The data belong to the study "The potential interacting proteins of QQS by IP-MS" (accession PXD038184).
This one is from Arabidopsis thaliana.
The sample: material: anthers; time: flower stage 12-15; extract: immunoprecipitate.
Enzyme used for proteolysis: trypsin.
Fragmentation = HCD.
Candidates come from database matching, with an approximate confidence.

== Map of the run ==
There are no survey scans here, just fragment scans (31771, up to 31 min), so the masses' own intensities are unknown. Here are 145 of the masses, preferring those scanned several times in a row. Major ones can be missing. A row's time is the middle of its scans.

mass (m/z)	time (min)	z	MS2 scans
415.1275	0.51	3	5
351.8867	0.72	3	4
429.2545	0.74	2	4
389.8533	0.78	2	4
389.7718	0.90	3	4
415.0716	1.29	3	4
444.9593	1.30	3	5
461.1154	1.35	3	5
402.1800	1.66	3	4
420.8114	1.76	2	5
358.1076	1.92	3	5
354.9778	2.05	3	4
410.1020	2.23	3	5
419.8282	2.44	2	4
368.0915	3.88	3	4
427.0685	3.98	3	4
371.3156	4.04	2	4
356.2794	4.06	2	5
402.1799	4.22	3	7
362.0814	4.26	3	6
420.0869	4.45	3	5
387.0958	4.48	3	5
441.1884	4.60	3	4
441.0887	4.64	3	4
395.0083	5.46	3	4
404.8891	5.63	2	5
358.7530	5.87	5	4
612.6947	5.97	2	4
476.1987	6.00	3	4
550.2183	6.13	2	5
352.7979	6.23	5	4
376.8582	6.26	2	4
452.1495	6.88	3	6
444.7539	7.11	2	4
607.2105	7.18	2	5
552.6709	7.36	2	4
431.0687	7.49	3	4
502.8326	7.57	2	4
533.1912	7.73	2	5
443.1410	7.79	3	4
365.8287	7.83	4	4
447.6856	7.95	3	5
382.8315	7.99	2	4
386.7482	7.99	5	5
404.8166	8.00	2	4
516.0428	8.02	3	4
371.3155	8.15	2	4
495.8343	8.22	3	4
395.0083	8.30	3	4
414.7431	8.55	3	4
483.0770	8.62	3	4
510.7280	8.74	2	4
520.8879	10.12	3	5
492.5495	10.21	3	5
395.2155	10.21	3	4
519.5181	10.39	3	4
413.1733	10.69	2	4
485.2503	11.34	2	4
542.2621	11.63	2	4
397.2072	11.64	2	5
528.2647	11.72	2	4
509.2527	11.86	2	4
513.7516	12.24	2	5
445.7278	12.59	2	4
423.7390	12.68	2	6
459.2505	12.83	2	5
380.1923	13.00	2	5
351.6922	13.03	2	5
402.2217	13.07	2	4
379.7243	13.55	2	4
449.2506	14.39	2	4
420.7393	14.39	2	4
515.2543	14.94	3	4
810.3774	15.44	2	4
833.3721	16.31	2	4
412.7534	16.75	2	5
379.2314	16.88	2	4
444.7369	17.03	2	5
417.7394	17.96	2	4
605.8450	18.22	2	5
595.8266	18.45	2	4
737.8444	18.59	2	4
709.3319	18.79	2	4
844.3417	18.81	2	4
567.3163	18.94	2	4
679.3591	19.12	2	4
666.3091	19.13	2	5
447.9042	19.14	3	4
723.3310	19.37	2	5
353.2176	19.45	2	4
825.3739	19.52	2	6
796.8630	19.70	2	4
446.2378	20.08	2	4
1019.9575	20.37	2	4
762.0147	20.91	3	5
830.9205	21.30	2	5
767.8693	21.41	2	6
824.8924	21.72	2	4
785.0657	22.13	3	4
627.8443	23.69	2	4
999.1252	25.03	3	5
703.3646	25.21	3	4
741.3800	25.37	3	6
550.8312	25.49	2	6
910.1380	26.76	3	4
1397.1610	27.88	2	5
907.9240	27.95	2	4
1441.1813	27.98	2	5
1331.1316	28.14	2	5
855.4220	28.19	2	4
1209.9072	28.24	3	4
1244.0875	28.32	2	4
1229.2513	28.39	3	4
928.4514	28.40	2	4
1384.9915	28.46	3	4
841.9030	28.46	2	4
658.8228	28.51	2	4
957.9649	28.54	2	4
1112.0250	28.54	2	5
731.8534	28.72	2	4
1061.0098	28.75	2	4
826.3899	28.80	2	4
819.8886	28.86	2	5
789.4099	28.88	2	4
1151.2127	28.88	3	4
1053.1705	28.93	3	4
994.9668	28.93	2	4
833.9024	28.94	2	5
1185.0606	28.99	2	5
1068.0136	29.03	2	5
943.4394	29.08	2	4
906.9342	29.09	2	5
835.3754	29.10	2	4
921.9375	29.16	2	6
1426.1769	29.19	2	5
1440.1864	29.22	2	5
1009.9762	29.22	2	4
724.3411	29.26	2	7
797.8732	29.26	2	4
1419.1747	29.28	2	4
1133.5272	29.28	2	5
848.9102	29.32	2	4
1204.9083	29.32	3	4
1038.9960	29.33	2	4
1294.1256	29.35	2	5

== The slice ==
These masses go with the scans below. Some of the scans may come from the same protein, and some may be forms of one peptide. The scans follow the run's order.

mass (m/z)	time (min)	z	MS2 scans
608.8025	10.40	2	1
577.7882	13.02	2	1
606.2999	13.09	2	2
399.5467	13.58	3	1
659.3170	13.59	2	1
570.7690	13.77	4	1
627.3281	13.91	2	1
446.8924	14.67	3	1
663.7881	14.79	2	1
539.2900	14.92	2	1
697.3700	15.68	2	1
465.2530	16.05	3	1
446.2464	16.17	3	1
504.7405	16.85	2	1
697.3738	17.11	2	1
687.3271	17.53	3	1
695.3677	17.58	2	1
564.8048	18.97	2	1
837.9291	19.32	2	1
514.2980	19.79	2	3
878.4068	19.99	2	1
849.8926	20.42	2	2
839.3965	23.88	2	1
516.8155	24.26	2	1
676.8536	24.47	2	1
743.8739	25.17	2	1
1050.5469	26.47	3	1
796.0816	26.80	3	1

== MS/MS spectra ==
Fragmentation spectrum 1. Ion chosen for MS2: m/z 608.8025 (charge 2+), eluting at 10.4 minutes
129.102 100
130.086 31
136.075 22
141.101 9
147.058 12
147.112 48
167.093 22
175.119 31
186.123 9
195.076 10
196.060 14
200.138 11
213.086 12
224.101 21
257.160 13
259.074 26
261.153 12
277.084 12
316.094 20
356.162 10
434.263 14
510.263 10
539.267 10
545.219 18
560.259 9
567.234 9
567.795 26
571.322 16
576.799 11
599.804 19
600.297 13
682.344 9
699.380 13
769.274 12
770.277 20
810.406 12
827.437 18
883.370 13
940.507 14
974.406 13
Top candidate: EM(+15.99)LQQHSSLK
Match confidence: 99%
Protein: Endoplasmin homolog (HSP90-7, Q9STX5)
Peak identities: 129.10 -> y1-18; 130.09 -> y1-17; 147.11 -> y1; 213.09 -> b2-64; 259.07 -> b2-18; 277.08 -> b2; 434.26 -> y4; 571.32 -> y5; 599.80 -> precursor-18^2+; 600.30 -> precursor-17^2+; 682.34 -> y6-17; 699.38 -> y6; 810.41 -> y7-17; 827.44 -> y7; 940.51 -> y8

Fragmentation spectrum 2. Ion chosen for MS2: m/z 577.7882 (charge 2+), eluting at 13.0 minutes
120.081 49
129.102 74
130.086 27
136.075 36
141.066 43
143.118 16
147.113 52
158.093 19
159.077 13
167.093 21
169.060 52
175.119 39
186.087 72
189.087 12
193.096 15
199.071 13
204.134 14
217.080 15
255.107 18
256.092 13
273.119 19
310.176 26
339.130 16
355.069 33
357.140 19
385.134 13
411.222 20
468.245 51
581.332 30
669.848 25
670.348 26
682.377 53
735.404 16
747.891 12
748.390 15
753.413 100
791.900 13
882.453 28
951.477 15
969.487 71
Top candidate: ANSEATLGTYK
Match confidence: 99%
Protein: Fructose-bisphosphate aldolase 8, cytosolic (FBA8, Q9LF98)
Peak identities: 129.10 -> y1-18; 130.09 -> y1-17; 136.08 -> imm(Y); 141.07 -> int GT-18; 147.11 -> y1; 158.09 -> a2; 159.08 -> int GT; 169.06 -> b2-17; 186.09 -> b2; 189.09 -> int SE-28; 199.07 -> int SE-18; 217.08 -> int SE; 255.11 -> b3-18; 256.09 -> b3-17; 273.12 -> b3; 310.18 -> y2; 385.13 -> b4-17; 411.22 -> y3; 468.25 -> y4; 581.33 -> y5; 682.38 -> y6; 735.40 -> y7-18; 753.41 -> y7; 882.45 -> y8; 951.48 -> y9-18; 969.49 -> y9

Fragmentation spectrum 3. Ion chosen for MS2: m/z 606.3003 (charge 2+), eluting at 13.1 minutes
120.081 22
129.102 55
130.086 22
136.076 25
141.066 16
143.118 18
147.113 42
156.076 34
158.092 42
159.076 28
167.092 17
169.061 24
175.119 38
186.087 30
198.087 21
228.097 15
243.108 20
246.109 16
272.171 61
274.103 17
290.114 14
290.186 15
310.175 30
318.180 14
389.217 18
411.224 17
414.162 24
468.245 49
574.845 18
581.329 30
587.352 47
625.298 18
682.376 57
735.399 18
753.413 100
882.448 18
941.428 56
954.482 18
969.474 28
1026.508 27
Top candidate: (+57.02)-ANSEATLGTYK
Match confidence: 45%
Next best: ANSE(+57.02)ATLGTYK, 10%
The doubt is over which residue is modified.
Protein: Fructose-bisphosphate aldolase 8, cytosolic (FBA8, Q9LF98), if the peptide is right
Peak identities under the best match: 129.10 -> y1-18; 130.09 -> y1-17; 136.08 -> imm(Y); 147.11 -> y1; 243.11 -> b2; 310.18 -> y2; 411.22 -> y3; 468.25 -> y4; 581.33 -> y5; 682.38 -> y6; 735.40 -> y7-18; 753.41 -> y7; 882.45 -> y8

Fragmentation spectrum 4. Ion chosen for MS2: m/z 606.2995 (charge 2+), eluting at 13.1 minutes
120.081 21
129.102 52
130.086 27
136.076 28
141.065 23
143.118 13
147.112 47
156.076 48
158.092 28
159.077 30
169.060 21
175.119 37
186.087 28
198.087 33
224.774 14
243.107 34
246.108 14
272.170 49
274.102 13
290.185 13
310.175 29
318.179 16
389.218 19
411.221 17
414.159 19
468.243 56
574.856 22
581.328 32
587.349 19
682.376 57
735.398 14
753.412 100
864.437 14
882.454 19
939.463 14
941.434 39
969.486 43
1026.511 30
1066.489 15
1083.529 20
Against scan 2, the neutral mass is about 57.02 Da heavier. Recurring here: scan 2's y2, y3, y4, y5, y6, y7, y8 and y9. Moved by the same mass: that scan's b2 to 243.11.
Top candidate: (+57.02)-ANSEATLGTYK
Match confidence: 85%
Protein: Fructose-bisphosphate aldolase 8, cytosolic (FBA8, Q9LF98)
Peak identities: 129.10 -> y1-18; 130.09 -> y1-17; 136.08 -> imm(Y); 141.07 -> int GT-18; 147.11 -> y1; 159.08 -> int GT; 243.11 -> b2; 310.18 -> y2; 411.22 -> y3; 468.24 -> y4; 581.33 -> y5; 682.38 -> y6; 735.40 -> y7-18; 753.41 -> y7; 864.44 -> y8-18; 882.45 -> y8; 969.49 -> y9; 1083.53 -> y10

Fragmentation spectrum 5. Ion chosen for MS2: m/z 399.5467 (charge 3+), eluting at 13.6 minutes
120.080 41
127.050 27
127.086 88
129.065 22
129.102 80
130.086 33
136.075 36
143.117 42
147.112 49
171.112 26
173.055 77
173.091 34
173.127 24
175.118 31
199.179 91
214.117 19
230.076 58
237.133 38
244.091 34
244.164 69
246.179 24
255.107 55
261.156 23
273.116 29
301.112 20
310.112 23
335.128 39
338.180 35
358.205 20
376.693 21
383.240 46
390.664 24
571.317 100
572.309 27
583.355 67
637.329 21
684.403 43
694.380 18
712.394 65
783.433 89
Top candidate: LGDGAAESLHVK
Match confidence: 99%
Protein: Fructose-bisphosphate aldolase 8, cytosolic (FBA8, Q9LF98)
Peak identities: 129.10 -> y1-18; 130.09 -> y1-17; 143.12 -> a2; 147.11 -> y1; 171.11 -> b2; 230.08 -> int GDG; 244.09 -> int DGA; 246.18 -> y2; 301.11 -> int GDGA; 338.18 -> int SLH; 383.24 -> y3; 583.36 -> y5; 694.38 -> y6-18; 712.39 -> y6; 783.43 -> y7

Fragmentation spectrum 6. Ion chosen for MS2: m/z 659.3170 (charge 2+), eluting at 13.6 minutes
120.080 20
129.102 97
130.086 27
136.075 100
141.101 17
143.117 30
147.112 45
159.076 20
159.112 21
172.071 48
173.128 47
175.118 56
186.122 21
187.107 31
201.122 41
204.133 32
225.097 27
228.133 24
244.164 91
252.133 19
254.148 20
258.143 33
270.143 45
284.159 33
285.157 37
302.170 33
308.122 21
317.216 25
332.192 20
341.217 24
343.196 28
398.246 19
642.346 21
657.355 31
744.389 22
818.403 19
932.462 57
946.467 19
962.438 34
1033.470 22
Top candidate: GNLASENVD(+57.02)DVK
Match confidence: 15%
Next best: GNLASE(+57.02)NVDDVK, 15%; GNLASENVDD(+57.02)VK, 10%
The doubt is over which residue is modified.
Protein: Endoplasmin homolog (HSP90-7, Q9STX5), if the peptide is right
Peak identities under the best match: 129.10 -> y1-18; 130.09 -> y1-17; 147.11 -> y1; 172.07 -> b2; 285.16 -> b3; 343.20 -> y3-18; 962.44 -> y8; 1033.47 -> y9

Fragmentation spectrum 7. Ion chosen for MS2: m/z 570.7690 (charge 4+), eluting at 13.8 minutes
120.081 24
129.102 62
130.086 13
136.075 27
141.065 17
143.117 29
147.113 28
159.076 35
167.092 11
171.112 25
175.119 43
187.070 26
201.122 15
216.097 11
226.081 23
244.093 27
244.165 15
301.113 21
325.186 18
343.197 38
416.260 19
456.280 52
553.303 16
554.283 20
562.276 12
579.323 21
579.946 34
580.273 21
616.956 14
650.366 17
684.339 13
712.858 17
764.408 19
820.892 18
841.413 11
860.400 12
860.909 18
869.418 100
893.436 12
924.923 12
Top candidate: IGENEPSEHSIH(+57.02)ENAYGLAR
Match confidence: 30%
Next best: IGENEPSEH(+57.02)SIHENAYGLAR, 25%; IGENEPSE(+57.02)HSIHENAYGLAR, 10%
The doubt is over which residue is modified.
Protein: Fructose-bisphosphate aldolase 8, cytosolic (FBA8, Q9LF98), if the peptide is right
Peak identities under the best match: 136.08 -> imm(Y); 143.12 -> a2; 159.08 -> int GE-28; 171.11 -> b2; 175.12 -> y1; 187.07 -> int GE; 201.12 -> int SI; 216.10 -> int EN-28; 226.08 -> int EN-18; 244.09 -> int EN; 301.11 -> int GEN; 416.26 -> y4; 579.32 -> y5; 579.95 -> y15^3+; 650.37 -> y6; 712.86 -> y12^2+; 764.41 -> y7; 820.89 -> y14^2+; 860.40 -> y15-18^2+; 860.91 -> y15-17^2+; 869.42 -> y15^2+; 893.44 -> y8; 924.92 -> y16-18^2+

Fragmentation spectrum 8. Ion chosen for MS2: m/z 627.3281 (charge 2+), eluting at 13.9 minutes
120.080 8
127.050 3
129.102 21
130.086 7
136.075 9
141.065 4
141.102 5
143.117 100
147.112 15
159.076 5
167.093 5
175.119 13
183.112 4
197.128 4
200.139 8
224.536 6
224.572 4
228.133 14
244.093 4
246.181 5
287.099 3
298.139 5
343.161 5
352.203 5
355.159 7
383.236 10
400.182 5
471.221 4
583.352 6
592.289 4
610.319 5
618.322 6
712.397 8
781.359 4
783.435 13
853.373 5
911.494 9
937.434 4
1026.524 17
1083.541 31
Relative to scan 5, this peptide measures about 57.02 Da heavier. Recurring here: that scan's y1, y2, y3, y5, y6 and y7. Shifted by that mass: scan 5's b2 to 228.13.
Top candidate: (+57.02)-LGDGAAESLHVK
Match confidence: 85%
Protein: Fructose-bisphosphate aldolase 8, cytosolic (FBA8, Q9LF98)
Peak identities: 129.10 -> y1-18; 130.09 -> y1-17; 143.12 -> a1; 147.11 -> y1; 200.14 -> a2; 228.13 -> b2; 244.09 -> int DGA; 246.18 -> y2; 343.16 -> b3; 383.24 -> y3; 400.18 -> b4; 471.22 -> b5; 583.35 -> y5; 618.32 -> precursor-18^2+; 712.40 -> y6; 783.44 -> y7; 911.49 -> y9; 1026.52 -> y10; 1083.54 -> y11

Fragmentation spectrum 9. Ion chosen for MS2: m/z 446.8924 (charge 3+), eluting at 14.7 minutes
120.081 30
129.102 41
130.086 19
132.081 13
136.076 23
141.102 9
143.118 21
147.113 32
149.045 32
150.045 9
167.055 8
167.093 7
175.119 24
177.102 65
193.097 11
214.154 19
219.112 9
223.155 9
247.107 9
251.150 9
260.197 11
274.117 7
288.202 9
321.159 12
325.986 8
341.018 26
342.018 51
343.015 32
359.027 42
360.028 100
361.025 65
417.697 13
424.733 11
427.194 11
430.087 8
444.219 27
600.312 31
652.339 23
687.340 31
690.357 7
Top candidate: HLLSMHDAIC(+71.04)K
Match confidence: 40%
Protein: Beta-D-glucopyranosyl abscisate beta-glucosidase (BGLU18, Q9SE50), if the peptide is right
Peak identities: 129.10 -> y1-18; 130.09 -> y1-17; 147.11 -> y1; 223.16 -> a2; 251.15 -> b2; 321.16 -> y2; 417.70 -> b7^2+; 444.22 -> b8-18^2+

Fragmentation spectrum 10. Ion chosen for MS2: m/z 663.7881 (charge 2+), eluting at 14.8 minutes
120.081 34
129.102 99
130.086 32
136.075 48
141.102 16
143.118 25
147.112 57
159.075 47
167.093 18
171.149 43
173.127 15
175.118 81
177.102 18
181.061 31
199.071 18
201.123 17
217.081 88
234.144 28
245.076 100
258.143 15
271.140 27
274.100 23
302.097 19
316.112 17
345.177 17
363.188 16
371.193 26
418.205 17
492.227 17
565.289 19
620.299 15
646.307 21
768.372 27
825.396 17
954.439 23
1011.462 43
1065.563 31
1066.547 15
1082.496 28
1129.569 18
Top candidate: DEAGE(+57.02)YLEESK
Match confidence: 70%
Protein: Endoplasmin homolog (HSP90-7, Q9STX5), if the peptide is right
Peak identities: 129.10 -> y1-18; 130.09 -> y1-17; 136.08 -> imm(Y); 147.11 -> y1; 217.08 -> a2; 234.14 -> y2; 245.08 -> b2; 316.11 -> b3; 345.18 -> y3-18; 363.19 -> y3; 492.23 -> y4; 768.37 -> y6; 954.44 -> y7; 1011.46 -> y8; 1082.50 -> y9

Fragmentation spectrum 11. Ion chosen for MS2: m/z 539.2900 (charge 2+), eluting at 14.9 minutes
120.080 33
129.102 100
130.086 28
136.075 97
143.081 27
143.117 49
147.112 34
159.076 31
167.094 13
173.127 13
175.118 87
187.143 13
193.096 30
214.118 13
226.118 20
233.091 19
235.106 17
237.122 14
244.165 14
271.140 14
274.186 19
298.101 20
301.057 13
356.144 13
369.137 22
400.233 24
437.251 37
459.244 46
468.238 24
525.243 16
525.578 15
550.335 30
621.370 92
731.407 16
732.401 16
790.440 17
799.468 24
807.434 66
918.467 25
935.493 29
Top candidate: AAQE(+57.02)ALYVR
Match confidence: 90%
Protein: Fructose-bisphosphate aldolase 8, cytosolic (FBA8, Q9LF98)
Peak identities: 136.08 -> imm(Y); 143.08 -> b2; 175.12 -> y1; 271.14 -> b3; 274.19 -> y2; 437.25 -> y3; 459.24 -> y7-18^2+; 550.34 -> y4; 621.37 -> y5; 807.43 -> y6; 918.47 -> y7-17; 935.49 -> y7

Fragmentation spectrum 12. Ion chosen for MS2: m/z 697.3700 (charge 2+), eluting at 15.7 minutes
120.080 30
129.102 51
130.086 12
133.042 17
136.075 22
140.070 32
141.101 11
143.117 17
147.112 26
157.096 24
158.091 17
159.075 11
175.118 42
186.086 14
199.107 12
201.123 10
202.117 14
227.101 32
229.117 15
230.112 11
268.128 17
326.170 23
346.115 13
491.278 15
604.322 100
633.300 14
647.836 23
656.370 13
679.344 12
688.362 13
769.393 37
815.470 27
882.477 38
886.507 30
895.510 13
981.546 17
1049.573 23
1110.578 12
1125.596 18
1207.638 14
Top candidate: VSPEVIAEH(+57.02)TVR
Match confidence: 25%
Next best: VSPEVIAE(+57.02)HTVR, 10%
The doubt is over which residue is modified.
Protein: Fructose-bisphosphate aldolase 8, cytosolic (FBA8, Q9LF98), if the peptide is right
Peak identities under the best match: 158.09 -> y1-17; 175.12 -> y1; 326.17 -> int PEV; 491.28 -> y8^2+; 604.32 -> y10^2+; 647.84 -> y11^2+; 688.36 -> precursor-18^2+; 769.39 -> y6; 882.48 -> y7; 981.55 -> y8; 1110.58 -> y9; 1207.64 -> y10

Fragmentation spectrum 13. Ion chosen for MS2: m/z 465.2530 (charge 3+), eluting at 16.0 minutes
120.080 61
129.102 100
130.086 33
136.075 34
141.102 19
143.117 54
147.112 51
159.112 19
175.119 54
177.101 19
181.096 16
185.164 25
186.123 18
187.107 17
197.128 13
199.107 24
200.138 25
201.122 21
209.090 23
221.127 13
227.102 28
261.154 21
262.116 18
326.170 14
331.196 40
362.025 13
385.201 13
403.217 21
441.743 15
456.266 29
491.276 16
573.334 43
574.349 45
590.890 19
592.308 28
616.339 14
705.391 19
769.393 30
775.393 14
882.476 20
Top candidate: VSPEVIAEH(+57.02)TVR
Match confidence: 25%
Next best: VSPEVIAE(+57.02)HTVR, 10%
The doubt is over which residue is modified.
Protein: Fructose-bisphosphate aldolase 8, cytosolic (FBA8, Q9LF98), if the peptide is right
Peak identities under the best match: 159.11 -> a2; 175.12 -> y1; 187.11 -> b2; 385.20 -> y6^2+; 403.22 -> y10^3+; 441.74 -> y7^2+; 491.28 -> y8^2+; 769.39 -> y6; 882.48 -> y7

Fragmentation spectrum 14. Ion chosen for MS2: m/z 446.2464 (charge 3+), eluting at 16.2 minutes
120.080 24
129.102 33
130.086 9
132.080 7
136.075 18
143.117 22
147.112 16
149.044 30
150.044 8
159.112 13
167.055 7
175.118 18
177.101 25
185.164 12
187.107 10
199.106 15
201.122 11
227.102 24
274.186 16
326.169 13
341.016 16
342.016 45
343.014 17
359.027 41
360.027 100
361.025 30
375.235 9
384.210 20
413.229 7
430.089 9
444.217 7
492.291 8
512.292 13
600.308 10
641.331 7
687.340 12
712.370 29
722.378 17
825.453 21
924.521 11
Top candidate: VSPEVIAEHTVR
Match confidence: 99%
Protein: Fructose-bisphosphate aldolase 8, cytosolic (FBA8, Q9LF98)
Peak identities: 159.11 -> a2; 175.12 -> y1; 187.11 -> b2; 274.19 -> y2; 326.17 -> int PEV; 375.24 -> y3; 384.21 -> y10^3+; 413.23 -> y7^2+; 512.29 -> y4; 641.33 -> y5; 712.37 -> y6; 825.45 -> y7; 924.52 -> y8

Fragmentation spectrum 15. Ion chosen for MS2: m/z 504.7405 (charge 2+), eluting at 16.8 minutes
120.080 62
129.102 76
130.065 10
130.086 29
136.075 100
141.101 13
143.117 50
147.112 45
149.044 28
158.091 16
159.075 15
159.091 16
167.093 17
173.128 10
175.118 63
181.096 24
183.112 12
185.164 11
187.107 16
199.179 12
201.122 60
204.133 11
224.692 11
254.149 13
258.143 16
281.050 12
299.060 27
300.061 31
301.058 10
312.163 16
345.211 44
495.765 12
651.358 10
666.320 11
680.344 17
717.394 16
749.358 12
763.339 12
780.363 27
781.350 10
Top candidate: DLNTD(+57.02)AFR
Match confidence: 35%
Protein: Beta-D-glucopyranosyl abscisate beta-glucosidase (BGLU18, Q9SE50), if the peptide is right
Peak identities: 120.08 -> imm(F); 158.09 -> y1-17; 175.12 -> y1; 201.12 -> a2; 666.32 -> y5; 763.34 -> y6-17; 780.36 -> y6

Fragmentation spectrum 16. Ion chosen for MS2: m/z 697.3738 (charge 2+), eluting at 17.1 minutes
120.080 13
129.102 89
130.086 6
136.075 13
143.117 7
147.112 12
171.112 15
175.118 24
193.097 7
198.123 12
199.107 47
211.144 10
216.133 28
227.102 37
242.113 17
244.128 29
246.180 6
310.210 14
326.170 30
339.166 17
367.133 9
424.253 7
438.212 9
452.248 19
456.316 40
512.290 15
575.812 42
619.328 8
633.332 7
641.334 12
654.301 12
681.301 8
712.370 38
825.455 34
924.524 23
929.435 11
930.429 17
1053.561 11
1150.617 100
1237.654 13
Against scan 14, the neutral mass is about 57.02 Da heavier. The peaks in common include scan 14's y1, y4, y5, y6, y7 and y8. Shifted by that mass: that scan's b2 to 244.13.
Top candidate: (+57.02)-VSPEVIAEHTVR
Match confidence: 75%
Protein: Fructose-bisphosphate aldolase 8, cytosolic (FBA8, Q9LF98), if the peptide is right
Peak identities: 129.10 -> a1; 175.12 -> y1; 199.11 -> int PE-28; 216.13 -> a2; 227.10 -> int PE; 244.13 -> b2; 326.17 -> int PEV; 512.29 -> y4; 575.81 -> y10^2+; 619.33 -> y11^2+; 641.33 -> y5; 712.37 -> y6; 825.46 -> y7; 924.52 -> y8; 1053.56 -> y9; 1150.62 -> y10; 1237.65 -> y11

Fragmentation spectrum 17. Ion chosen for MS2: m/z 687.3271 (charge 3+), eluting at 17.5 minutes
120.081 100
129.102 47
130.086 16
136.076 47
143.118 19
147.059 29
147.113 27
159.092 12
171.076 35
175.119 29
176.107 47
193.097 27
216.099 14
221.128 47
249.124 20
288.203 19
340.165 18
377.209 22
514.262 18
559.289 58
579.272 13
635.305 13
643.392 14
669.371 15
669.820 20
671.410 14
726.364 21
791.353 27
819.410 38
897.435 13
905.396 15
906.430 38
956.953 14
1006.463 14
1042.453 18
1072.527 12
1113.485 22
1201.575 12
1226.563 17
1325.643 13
Top candidate: (+57.02)-ASGDYAIVIAHNPDSDTTR
Match confidence: 35%
Next best: ASGD(+57.02)YAIVIAHNPDSDTTR, 20%
The doubt is over which residue is modified.
Protein: Large ribosomal subunit protein uL2z (RPL8A, P46286), if the peptide is right
Peak identities under the best match: 136.08 -> imm(Y); 175.12 -> y1; 216.10 -> b2; 377.21 -> y3; 579.27 -> y5; 635.31 -> b12^2+; 791.35 -> y7; 905.40 -> y8; 1042.45 -> y9; 1113.49 -> y10; 1226.56 -> y11; 1325.64 -> y12

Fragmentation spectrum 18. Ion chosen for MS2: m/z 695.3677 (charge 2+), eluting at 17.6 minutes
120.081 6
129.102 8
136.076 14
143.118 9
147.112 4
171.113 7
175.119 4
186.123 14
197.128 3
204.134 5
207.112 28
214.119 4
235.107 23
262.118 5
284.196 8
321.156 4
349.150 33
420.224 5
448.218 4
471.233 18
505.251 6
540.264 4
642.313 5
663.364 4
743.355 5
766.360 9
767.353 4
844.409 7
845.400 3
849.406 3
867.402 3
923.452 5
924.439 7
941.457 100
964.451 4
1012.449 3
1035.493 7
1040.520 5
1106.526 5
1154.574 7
Top candidate: GILAAD(+57.02)ESTGTIGK
Match confidence: 20%
Next best: GILAADE(+57.02)STGTIGK, 20%
The doubt is over which residue is modified.
Protein: Fructose-bisphosphate aldolase 8, cytosolic (FBA8, Q9LF98) (or a close relative), if the peptide is right
Peak identities under the best match: 129.10 -> y1-18; 143.12 -> a2; 147.11 -> y1; 171.11 -> b2; 186.12 -> y2-18; 204.13 -> y2; 284.20 -> b3; 663.36 -> y7; 964.45 -> y9; 1035.49 -> y10; 1106.53 -> y11

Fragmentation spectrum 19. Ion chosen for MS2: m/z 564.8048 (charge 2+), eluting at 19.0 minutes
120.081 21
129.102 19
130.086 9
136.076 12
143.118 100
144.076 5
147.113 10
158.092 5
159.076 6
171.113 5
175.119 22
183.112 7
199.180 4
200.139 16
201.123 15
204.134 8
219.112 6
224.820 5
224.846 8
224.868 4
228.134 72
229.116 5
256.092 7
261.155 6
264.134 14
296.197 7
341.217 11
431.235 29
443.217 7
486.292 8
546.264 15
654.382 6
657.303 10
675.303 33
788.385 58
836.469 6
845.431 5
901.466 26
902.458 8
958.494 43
Top candidate: (+57.02)-LGIIEDAANR
Match confidence: 85%
Protein: Endoplasmin homolog (HSP90-7, Q9STX5)
Peak identities: 143.12 -> a1; 158.09 -> y1-17; 171.11 -> b1; 175.12 -> y1; 200.14 -> a2; 228.13 -> b2; 341.22 -> b3; 431.24 -> y4; 546.26 -> y5; 675.30 -> y6; 788.39 -> y7; 901.47 -> y8; 958.49 -> y9

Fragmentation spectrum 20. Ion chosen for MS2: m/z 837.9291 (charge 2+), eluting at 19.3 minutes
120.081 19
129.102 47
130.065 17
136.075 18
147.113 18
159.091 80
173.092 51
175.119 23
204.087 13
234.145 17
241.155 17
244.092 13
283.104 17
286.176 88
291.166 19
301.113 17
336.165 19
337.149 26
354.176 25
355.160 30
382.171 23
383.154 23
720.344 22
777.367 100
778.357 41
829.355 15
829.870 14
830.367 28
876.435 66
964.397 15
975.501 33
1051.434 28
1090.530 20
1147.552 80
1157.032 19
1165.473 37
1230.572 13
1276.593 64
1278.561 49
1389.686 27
Top candidate: TAIIEGDVVGGTC(+71.04)VNR
Match confidence: 70%
Protein: Dihydrolipoyl dehydrogenase 1, chloroplastic (LPD1, A8MS68) (or a close relative), if the peptide is right
Peak identities: 173.09 -> b2; 175.12 -> y1; 286.18 -> b3; 720.34 -> y6; 777.37 -> y7; 876.44 -> y8; 975.50 -> y9; 1090.53 -> y10; 1147.55 -> y11; 1276.59 -> y12; 1389.69 -> y13

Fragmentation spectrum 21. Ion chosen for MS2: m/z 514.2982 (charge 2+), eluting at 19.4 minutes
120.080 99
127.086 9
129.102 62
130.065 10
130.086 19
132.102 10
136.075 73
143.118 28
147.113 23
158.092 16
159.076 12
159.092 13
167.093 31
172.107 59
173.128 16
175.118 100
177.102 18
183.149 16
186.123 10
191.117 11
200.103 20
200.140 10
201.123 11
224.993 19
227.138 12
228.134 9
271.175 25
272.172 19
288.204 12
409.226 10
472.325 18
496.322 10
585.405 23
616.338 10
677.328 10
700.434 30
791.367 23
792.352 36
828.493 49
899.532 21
Top candidate: (+57.02)-AAQDILLAR
Match confidence: 80%
Protein: Fructose-bisphosphate aldolase 1, chloroplastic (FBA1, Q9SJU4), if the peptide is right
Peak identities: 158.09 -> y1-17; 172.11 -> a2; 175.12 -> y1; 200.10 -> b2; 472.33 -> y4; 585.41 -> y5; 700.43 -> y6; 828.49 -> y7; 899.53 -> y8

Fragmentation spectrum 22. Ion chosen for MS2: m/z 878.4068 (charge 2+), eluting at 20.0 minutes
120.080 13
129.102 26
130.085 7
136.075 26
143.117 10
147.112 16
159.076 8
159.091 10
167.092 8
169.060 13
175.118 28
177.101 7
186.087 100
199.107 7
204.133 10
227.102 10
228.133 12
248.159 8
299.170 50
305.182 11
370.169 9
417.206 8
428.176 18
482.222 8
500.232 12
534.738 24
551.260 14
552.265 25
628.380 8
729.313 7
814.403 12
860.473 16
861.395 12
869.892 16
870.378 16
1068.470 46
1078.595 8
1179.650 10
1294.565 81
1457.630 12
Top candidate: GQIYPEPGFE(+57.02)YENR
Match confidence: 20%
Next best: GQIYPEPGFEYE(+57.02)NR, 20%
The doubt is over which residue is modified.
Protein: Delta(24)-sterol reductase (DIM, Q39085), if the peptide is right
Peak identities under the best match: 120.08 -> imm(F); 136.08 -> imm(Y); 169.06 -> b2-17; 175.12 -> y1; 186.09 -> b2; 199.11 -> int PE-28; 227.10 -> int PE; 299.17 -> b3; 534.74 -> y8^2+; 729.31 -> y11^2+; 869.89 -> precursor-17^2+; 1068.47 -> y8; 1294.57 -> y10; 1457.63 -> y11

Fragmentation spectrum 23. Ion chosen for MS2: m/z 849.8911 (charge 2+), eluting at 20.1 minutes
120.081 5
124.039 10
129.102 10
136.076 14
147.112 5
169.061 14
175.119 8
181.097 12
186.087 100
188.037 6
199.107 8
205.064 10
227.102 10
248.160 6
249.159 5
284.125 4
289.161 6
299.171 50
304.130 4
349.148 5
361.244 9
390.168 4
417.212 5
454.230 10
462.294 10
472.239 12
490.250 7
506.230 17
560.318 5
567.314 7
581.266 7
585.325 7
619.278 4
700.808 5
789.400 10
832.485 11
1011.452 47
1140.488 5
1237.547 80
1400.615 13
Top candidate: GQIYPEPGFEYENR
Match confidence: 99%
Protein: Delta(24)-sterol reductase (DIM, Q39085)
Peak identities: 120.08 -> imm(F); 136.08 -> imm(Y); 169.06 -> b2-17; 175.12 -> y1; 186.09 -> b2; 199.11 -> int PE-28; 227.10 -> int PE; 284.13 -> int EPG; 289.16 -> y2; 299.17 -> b3; 390.17 -> int YPE; 506.23 -> y8^2+; 581.27 -> y4; 619.28 -> y10^2+; 700.81 -> y11^2+; 1011.45 -> y8; 1140.49 -> y9; 1237.55 -> y10; 1400.62 -> y11

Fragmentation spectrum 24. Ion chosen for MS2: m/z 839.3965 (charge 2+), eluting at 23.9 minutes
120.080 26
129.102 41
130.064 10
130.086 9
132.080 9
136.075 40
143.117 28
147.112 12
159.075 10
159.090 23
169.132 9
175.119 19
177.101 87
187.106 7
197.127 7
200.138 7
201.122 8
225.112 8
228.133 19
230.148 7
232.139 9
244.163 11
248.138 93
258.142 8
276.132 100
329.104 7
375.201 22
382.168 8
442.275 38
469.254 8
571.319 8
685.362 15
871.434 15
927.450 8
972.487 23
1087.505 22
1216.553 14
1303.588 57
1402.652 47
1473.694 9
Top candidate: (+57.02)-FAVSEDTWNEPLGR
Match confidence: 85%
Protein: Endoplasmin homolog (HSP90-7, Q9STX5)
Peak identities: 120.08 -> imm(F); 159.09 -> imm(W); 175.12 -> y1; 177.10 -> a1; 187.11 -> int VS; 232.14 -> y2; 248.14 -> a2; 258.14 -> int AVS; 276.13 -> b2; 375.20 -> b3; 442.28 -> y4; 571.32 -> y5; 685.36 -> y6; 871.43 -> y7; 972.49 -> y8; 1087.51 -> y9; 1216.55 -> y10; 1303.59 -> y11; 1402.65 -> y12; 1473.69 -> y13

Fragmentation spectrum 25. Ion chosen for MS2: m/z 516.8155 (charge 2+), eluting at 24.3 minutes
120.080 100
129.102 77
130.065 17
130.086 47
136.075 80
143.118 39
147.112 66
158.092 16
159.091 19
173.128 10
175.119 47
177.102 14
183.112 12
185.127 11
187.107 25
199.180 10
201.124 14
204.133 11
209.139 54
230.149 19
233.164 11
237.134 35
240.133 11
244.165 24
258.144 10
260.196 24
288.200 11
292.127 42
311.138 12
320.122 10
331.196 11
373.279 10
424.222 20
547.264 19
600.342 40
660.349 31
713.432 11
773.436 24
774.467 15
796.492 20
Top candidate: HVYFLLLK
Match confidence: 98%
Protein: hypothetical protein (AT9943_LOCUS730, A0A7G2DS93)
Peak identities: 120.08 -> imm(F); 129.10 -> y1-18; 130.09 -> y1-17; 136.08 -> imm(Y); 147.11 -> y1; 209.14 -> a2; 237.13 -> b2; 260.20 -> y2; 311.14 -> int YF; 373.28 -> y3; 424.22 -> int YFL; 547.26 -> b4; 660.35 -> b5; 773.44 -> b6; 796.49 -> y6

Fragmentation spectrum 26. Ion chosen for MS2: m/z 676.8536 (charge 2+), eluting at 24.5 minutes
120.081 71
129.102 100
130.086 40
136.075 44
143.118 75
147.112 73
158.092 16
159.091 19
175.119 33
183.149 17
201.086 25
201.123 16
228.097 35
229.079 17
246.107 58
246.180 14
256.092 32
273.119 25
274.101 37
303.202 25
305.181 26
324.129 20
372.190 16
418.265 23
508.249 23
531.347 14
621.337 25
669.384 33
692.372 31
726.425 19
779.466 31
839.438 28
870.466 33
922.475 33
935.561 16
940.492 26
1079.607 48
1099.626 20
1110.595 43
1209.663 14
Top candidate: SE(+57.02)GSGVTFLLGTK
Match confidence: 45%
Next best: (+57.02)-SEGSGVTFLLGTK, 25%
The doubt is over which residue is modified.
Protein: Uncharacterized protein At5g48480 (At5g48480, Q9LV66), if the peptide is right
Peak identities under the best match: 120.08 -> imm(F); 129.10 -> y1-18; 130.09 -> y1-17; 147.11 -> y1; 246.11 -> a2; 256.09 -> b2-18; 274.10 -> b2; 305.18 -> y3; 418.27 -> y4; 531.35 -> y5; 779.47 -> y7; 935.56 -> y9; 1079.61 -> y11

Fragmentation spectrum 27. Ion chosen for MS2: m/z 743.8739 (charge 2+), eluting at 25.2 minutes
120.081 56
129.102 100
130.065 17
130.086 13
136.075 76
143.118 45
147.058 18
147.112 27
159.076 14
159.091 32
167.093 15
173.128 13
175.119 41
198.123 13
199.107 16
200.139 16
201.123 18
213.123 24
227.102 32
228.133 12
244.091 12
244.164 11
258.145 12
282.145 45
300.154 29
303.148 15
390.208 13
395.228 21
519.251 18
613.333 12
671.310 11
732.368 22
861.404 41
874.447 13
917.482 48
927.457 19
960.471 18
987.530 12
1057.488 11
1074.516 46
Top candidate: (+27.99)-LASINVENVETNR
Match confidence: 85%
Protein: Fructose-bisphosphate aldolase 8, cytosolic (FBA8, Q9LF98)
Peak identities: 175.12 -> y1; 213.12 -> b2; 282.15 -> b3-18; 300.15 -> b3; 390.21 -> y3; 395.23 -> b4-18; 519.25 -> y4; 732.37 -> y6; 861.40 -> y7; 960.47 -> y8; 1057.49 -> y9-17; 1074.52 -> y9

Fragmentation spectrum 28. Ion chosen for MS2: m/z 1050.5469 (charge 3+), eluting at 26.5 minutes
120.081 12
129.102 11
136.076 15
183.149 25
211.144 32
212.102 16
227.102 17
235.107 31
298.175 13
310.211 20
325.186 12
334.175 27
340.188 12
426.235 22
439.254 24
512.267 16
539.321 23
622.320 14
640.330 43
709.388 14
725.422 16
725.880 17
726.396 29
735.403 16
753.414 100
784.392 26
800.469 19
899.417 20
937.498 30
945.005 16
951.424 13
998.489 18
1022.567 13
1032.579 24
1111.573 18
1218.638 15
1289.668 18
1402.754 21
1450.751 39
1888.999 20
Top candidate: YAVIC(+57.02)QE(+14.02)NGLVPIVEPEILVDGSHDIQK
Match confidence: 35%
Protein: Fructose-bisphosphate aldolase 8, cytosolic (FBA8, Q9LF98) (or a close relative), if the peptide is right
Peak identities: 129.10 -> y1-18; 136.08 -> imm(Y); 235.11 -> b2; 310.21 -> int LVP; 334.18 -> b3; 340.19 -> int PEI; 439.25 -> int PIVE; 725.88 -> y13^2+; 784.39 -> y7; 899.42 -> y8; 945.01 -> y17^2+; 998.49 -> y9; 1111.57 -> y10; 1450.75 -> y13; 1889.00 -> y17

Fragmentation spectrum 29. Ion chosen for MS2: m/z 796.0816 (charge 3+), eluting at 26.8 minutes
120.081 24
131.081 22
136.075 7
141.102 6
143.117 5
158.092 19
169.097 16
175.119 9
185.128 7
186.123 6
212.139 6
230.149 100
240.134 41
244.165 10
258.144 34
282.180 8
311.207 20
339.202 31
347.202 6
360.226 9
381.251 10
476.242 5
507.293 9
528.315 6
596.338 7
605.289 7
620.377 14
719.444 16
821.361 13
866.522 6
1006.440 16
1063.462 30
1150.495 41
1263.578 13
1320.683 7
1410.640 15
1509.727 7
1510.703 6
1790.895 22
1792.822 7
Top candidate: (+57.02)-TVPAAVPAIVFLSGGQSEEEATR
Match confidence: 70%
Protein: Fructose-bisphosphate aldolase 8, cytosolic (FBA8, Q9LF98) (or a close relative), if the peptide is right
Peak identities: 120.08 -> imm(F); 131.08 -> a1; 141.10 -> int PA-28; 158.09 -> y1-17; 169.10 -> int PA; 175.12 -> y1; 185.13 -> int AI; 230.15 -> a2; 240.13 -> b2-18; 258.14 -> b2; 282.18 -> int PAI; 339.20 -> int VPAA; 347.20 -> y3; 360.23 -> int IVF; 381.25 -> int VPAI; 476.24 -> y4; 507.29 -> int PAAVPA; 528.32 -> int PAIVF; 596.34 -> b6; 605.29 -> y5; 821.36 -> y7; 1006.44 -> y9; 1063.46 -> y10; 1150.50 -> y11; 1263.58 -> y12; 1410.64 -> y13; 1509.73 -> y14; 1790.90 -> y17

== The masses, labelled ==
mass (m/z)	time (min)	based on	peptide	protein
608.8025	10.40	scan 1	EM(+15.99)LQQHSSLK	HSP90-7
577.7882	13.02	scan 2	ANSEATLGTYK	FBA8
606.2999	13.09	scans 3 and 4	(+57.02)-ANSEATLGTYK	FBA8
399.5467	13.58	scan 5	LGDGAAESLHVK	FBA8
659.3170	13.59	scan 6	GNLASENVD(+57.02)DVK (only a guess)	HSP90-7, if the peptide is right
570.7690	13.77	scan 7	IGENEPSEHSIH(+57.02)ENAYGLAR (only a guess)	FBA8, if the peptide is right
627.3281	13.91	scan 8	(+57.02)-LGDGAAESLHVK	FBA8
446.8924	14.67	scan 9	HLLSMHDAIC(+71.04)K (only a guess)	BGLU18, if the peptide is right
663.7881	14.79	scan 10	DEAGE(+57.02)YLEESK (uncertain)	HSP90-7, if the peptide is right
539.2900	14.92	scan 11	AAQE(+57.02)ALYVR	FBA8
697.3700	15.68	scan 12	VSPEVIAEH(+57.02)TVR (only a guess)	FBA8, if the peptide is right
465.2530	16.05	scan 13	VSPEVIAEH(+57.02)TVR (only a guess)	FBA8, if the peptide is right
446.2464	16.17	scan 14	VSPEVIAEHTVR	FBA8
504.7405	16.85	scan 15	DLNTD(+57.02)AFR (only a guess)	BGLU18, if the peptide is right
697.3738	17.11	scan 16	(+57.02)-VSPEVIAEHTVR (uncertain)	FBA8, if the peptide is right
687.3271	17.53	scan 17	(+57.02)-ASGDYAIVIAHNPDSDTTR (only a guess)	RPL8A, if the peptide is right
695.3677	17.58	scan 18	GILAAD(+57.02)ESTGTIGK (only a guess)	FBA8 (or a close relative), if the peptide is right
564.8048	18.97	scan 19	(+57.02)-LGIIEDAANR	HSP90-7
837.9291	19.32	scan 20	TAIIEGDVVGGTC(+71.04)VNR (uncertain)	LPD1 (or a close relative), if the peptide is right
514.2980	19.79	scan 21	(+57.02)-AAQDILLAR (uncertain)	FBA1, if the peptide is right
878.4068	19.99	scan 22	GQIYPEPGFE(+57.02)YENR (only a guess)	DIM, if the peptide is right
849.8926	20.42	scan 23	GQIYPEPGFEYENR	DIM
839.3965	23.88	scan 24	(+57.02)-FAVSEDTWNEPLGR	HSP90-7
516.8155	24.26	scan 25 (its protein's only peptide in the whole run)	HVYFLLLK	hypothetical protein (A0A7G2DS93) (rests on one peptide)
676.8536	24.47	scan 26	SE(+57.02)GSGVTFLLGTK (only a guess)	At5g48480, if the peptide is right
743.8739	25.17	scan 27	(+27.99)-LASINVENVETNR	FBA8
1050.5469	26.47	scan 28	YAVIC(+57.02)QE(+14.02)NGLVPIVEPEILVDGSHDIQK (only a guess)	FBA8 (or a close relative), if the peptide is right
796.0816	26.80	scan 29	(+57.02)-TVPAAVPAIVFLSGGQSEEEATR (uncertain)	FBA8 (or a close relative), if the peptide is right

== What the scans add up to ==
- Scans 1, 19 and 24: 3 peptides of Endoplasmin homolog (HSP90-7, Q9STX5). These scans cover residues 231-244, 456-465 and 524-533 of its 823 residues. Scans 6 and 10 may belong here too.
- Scans 2, 4, 5, 8, 11, 14 and 27: 5 peptides of Fructose-bisphosphate aldolase 8, cytosolic (FBA8, Q9LF98). These scans cover residues 40-52, 238-249, 317-325, 328-338 and 343-354 of its 358 residues. Scans 3, 7, 12, 13, 16, 18, 28 and 29 may belong here too.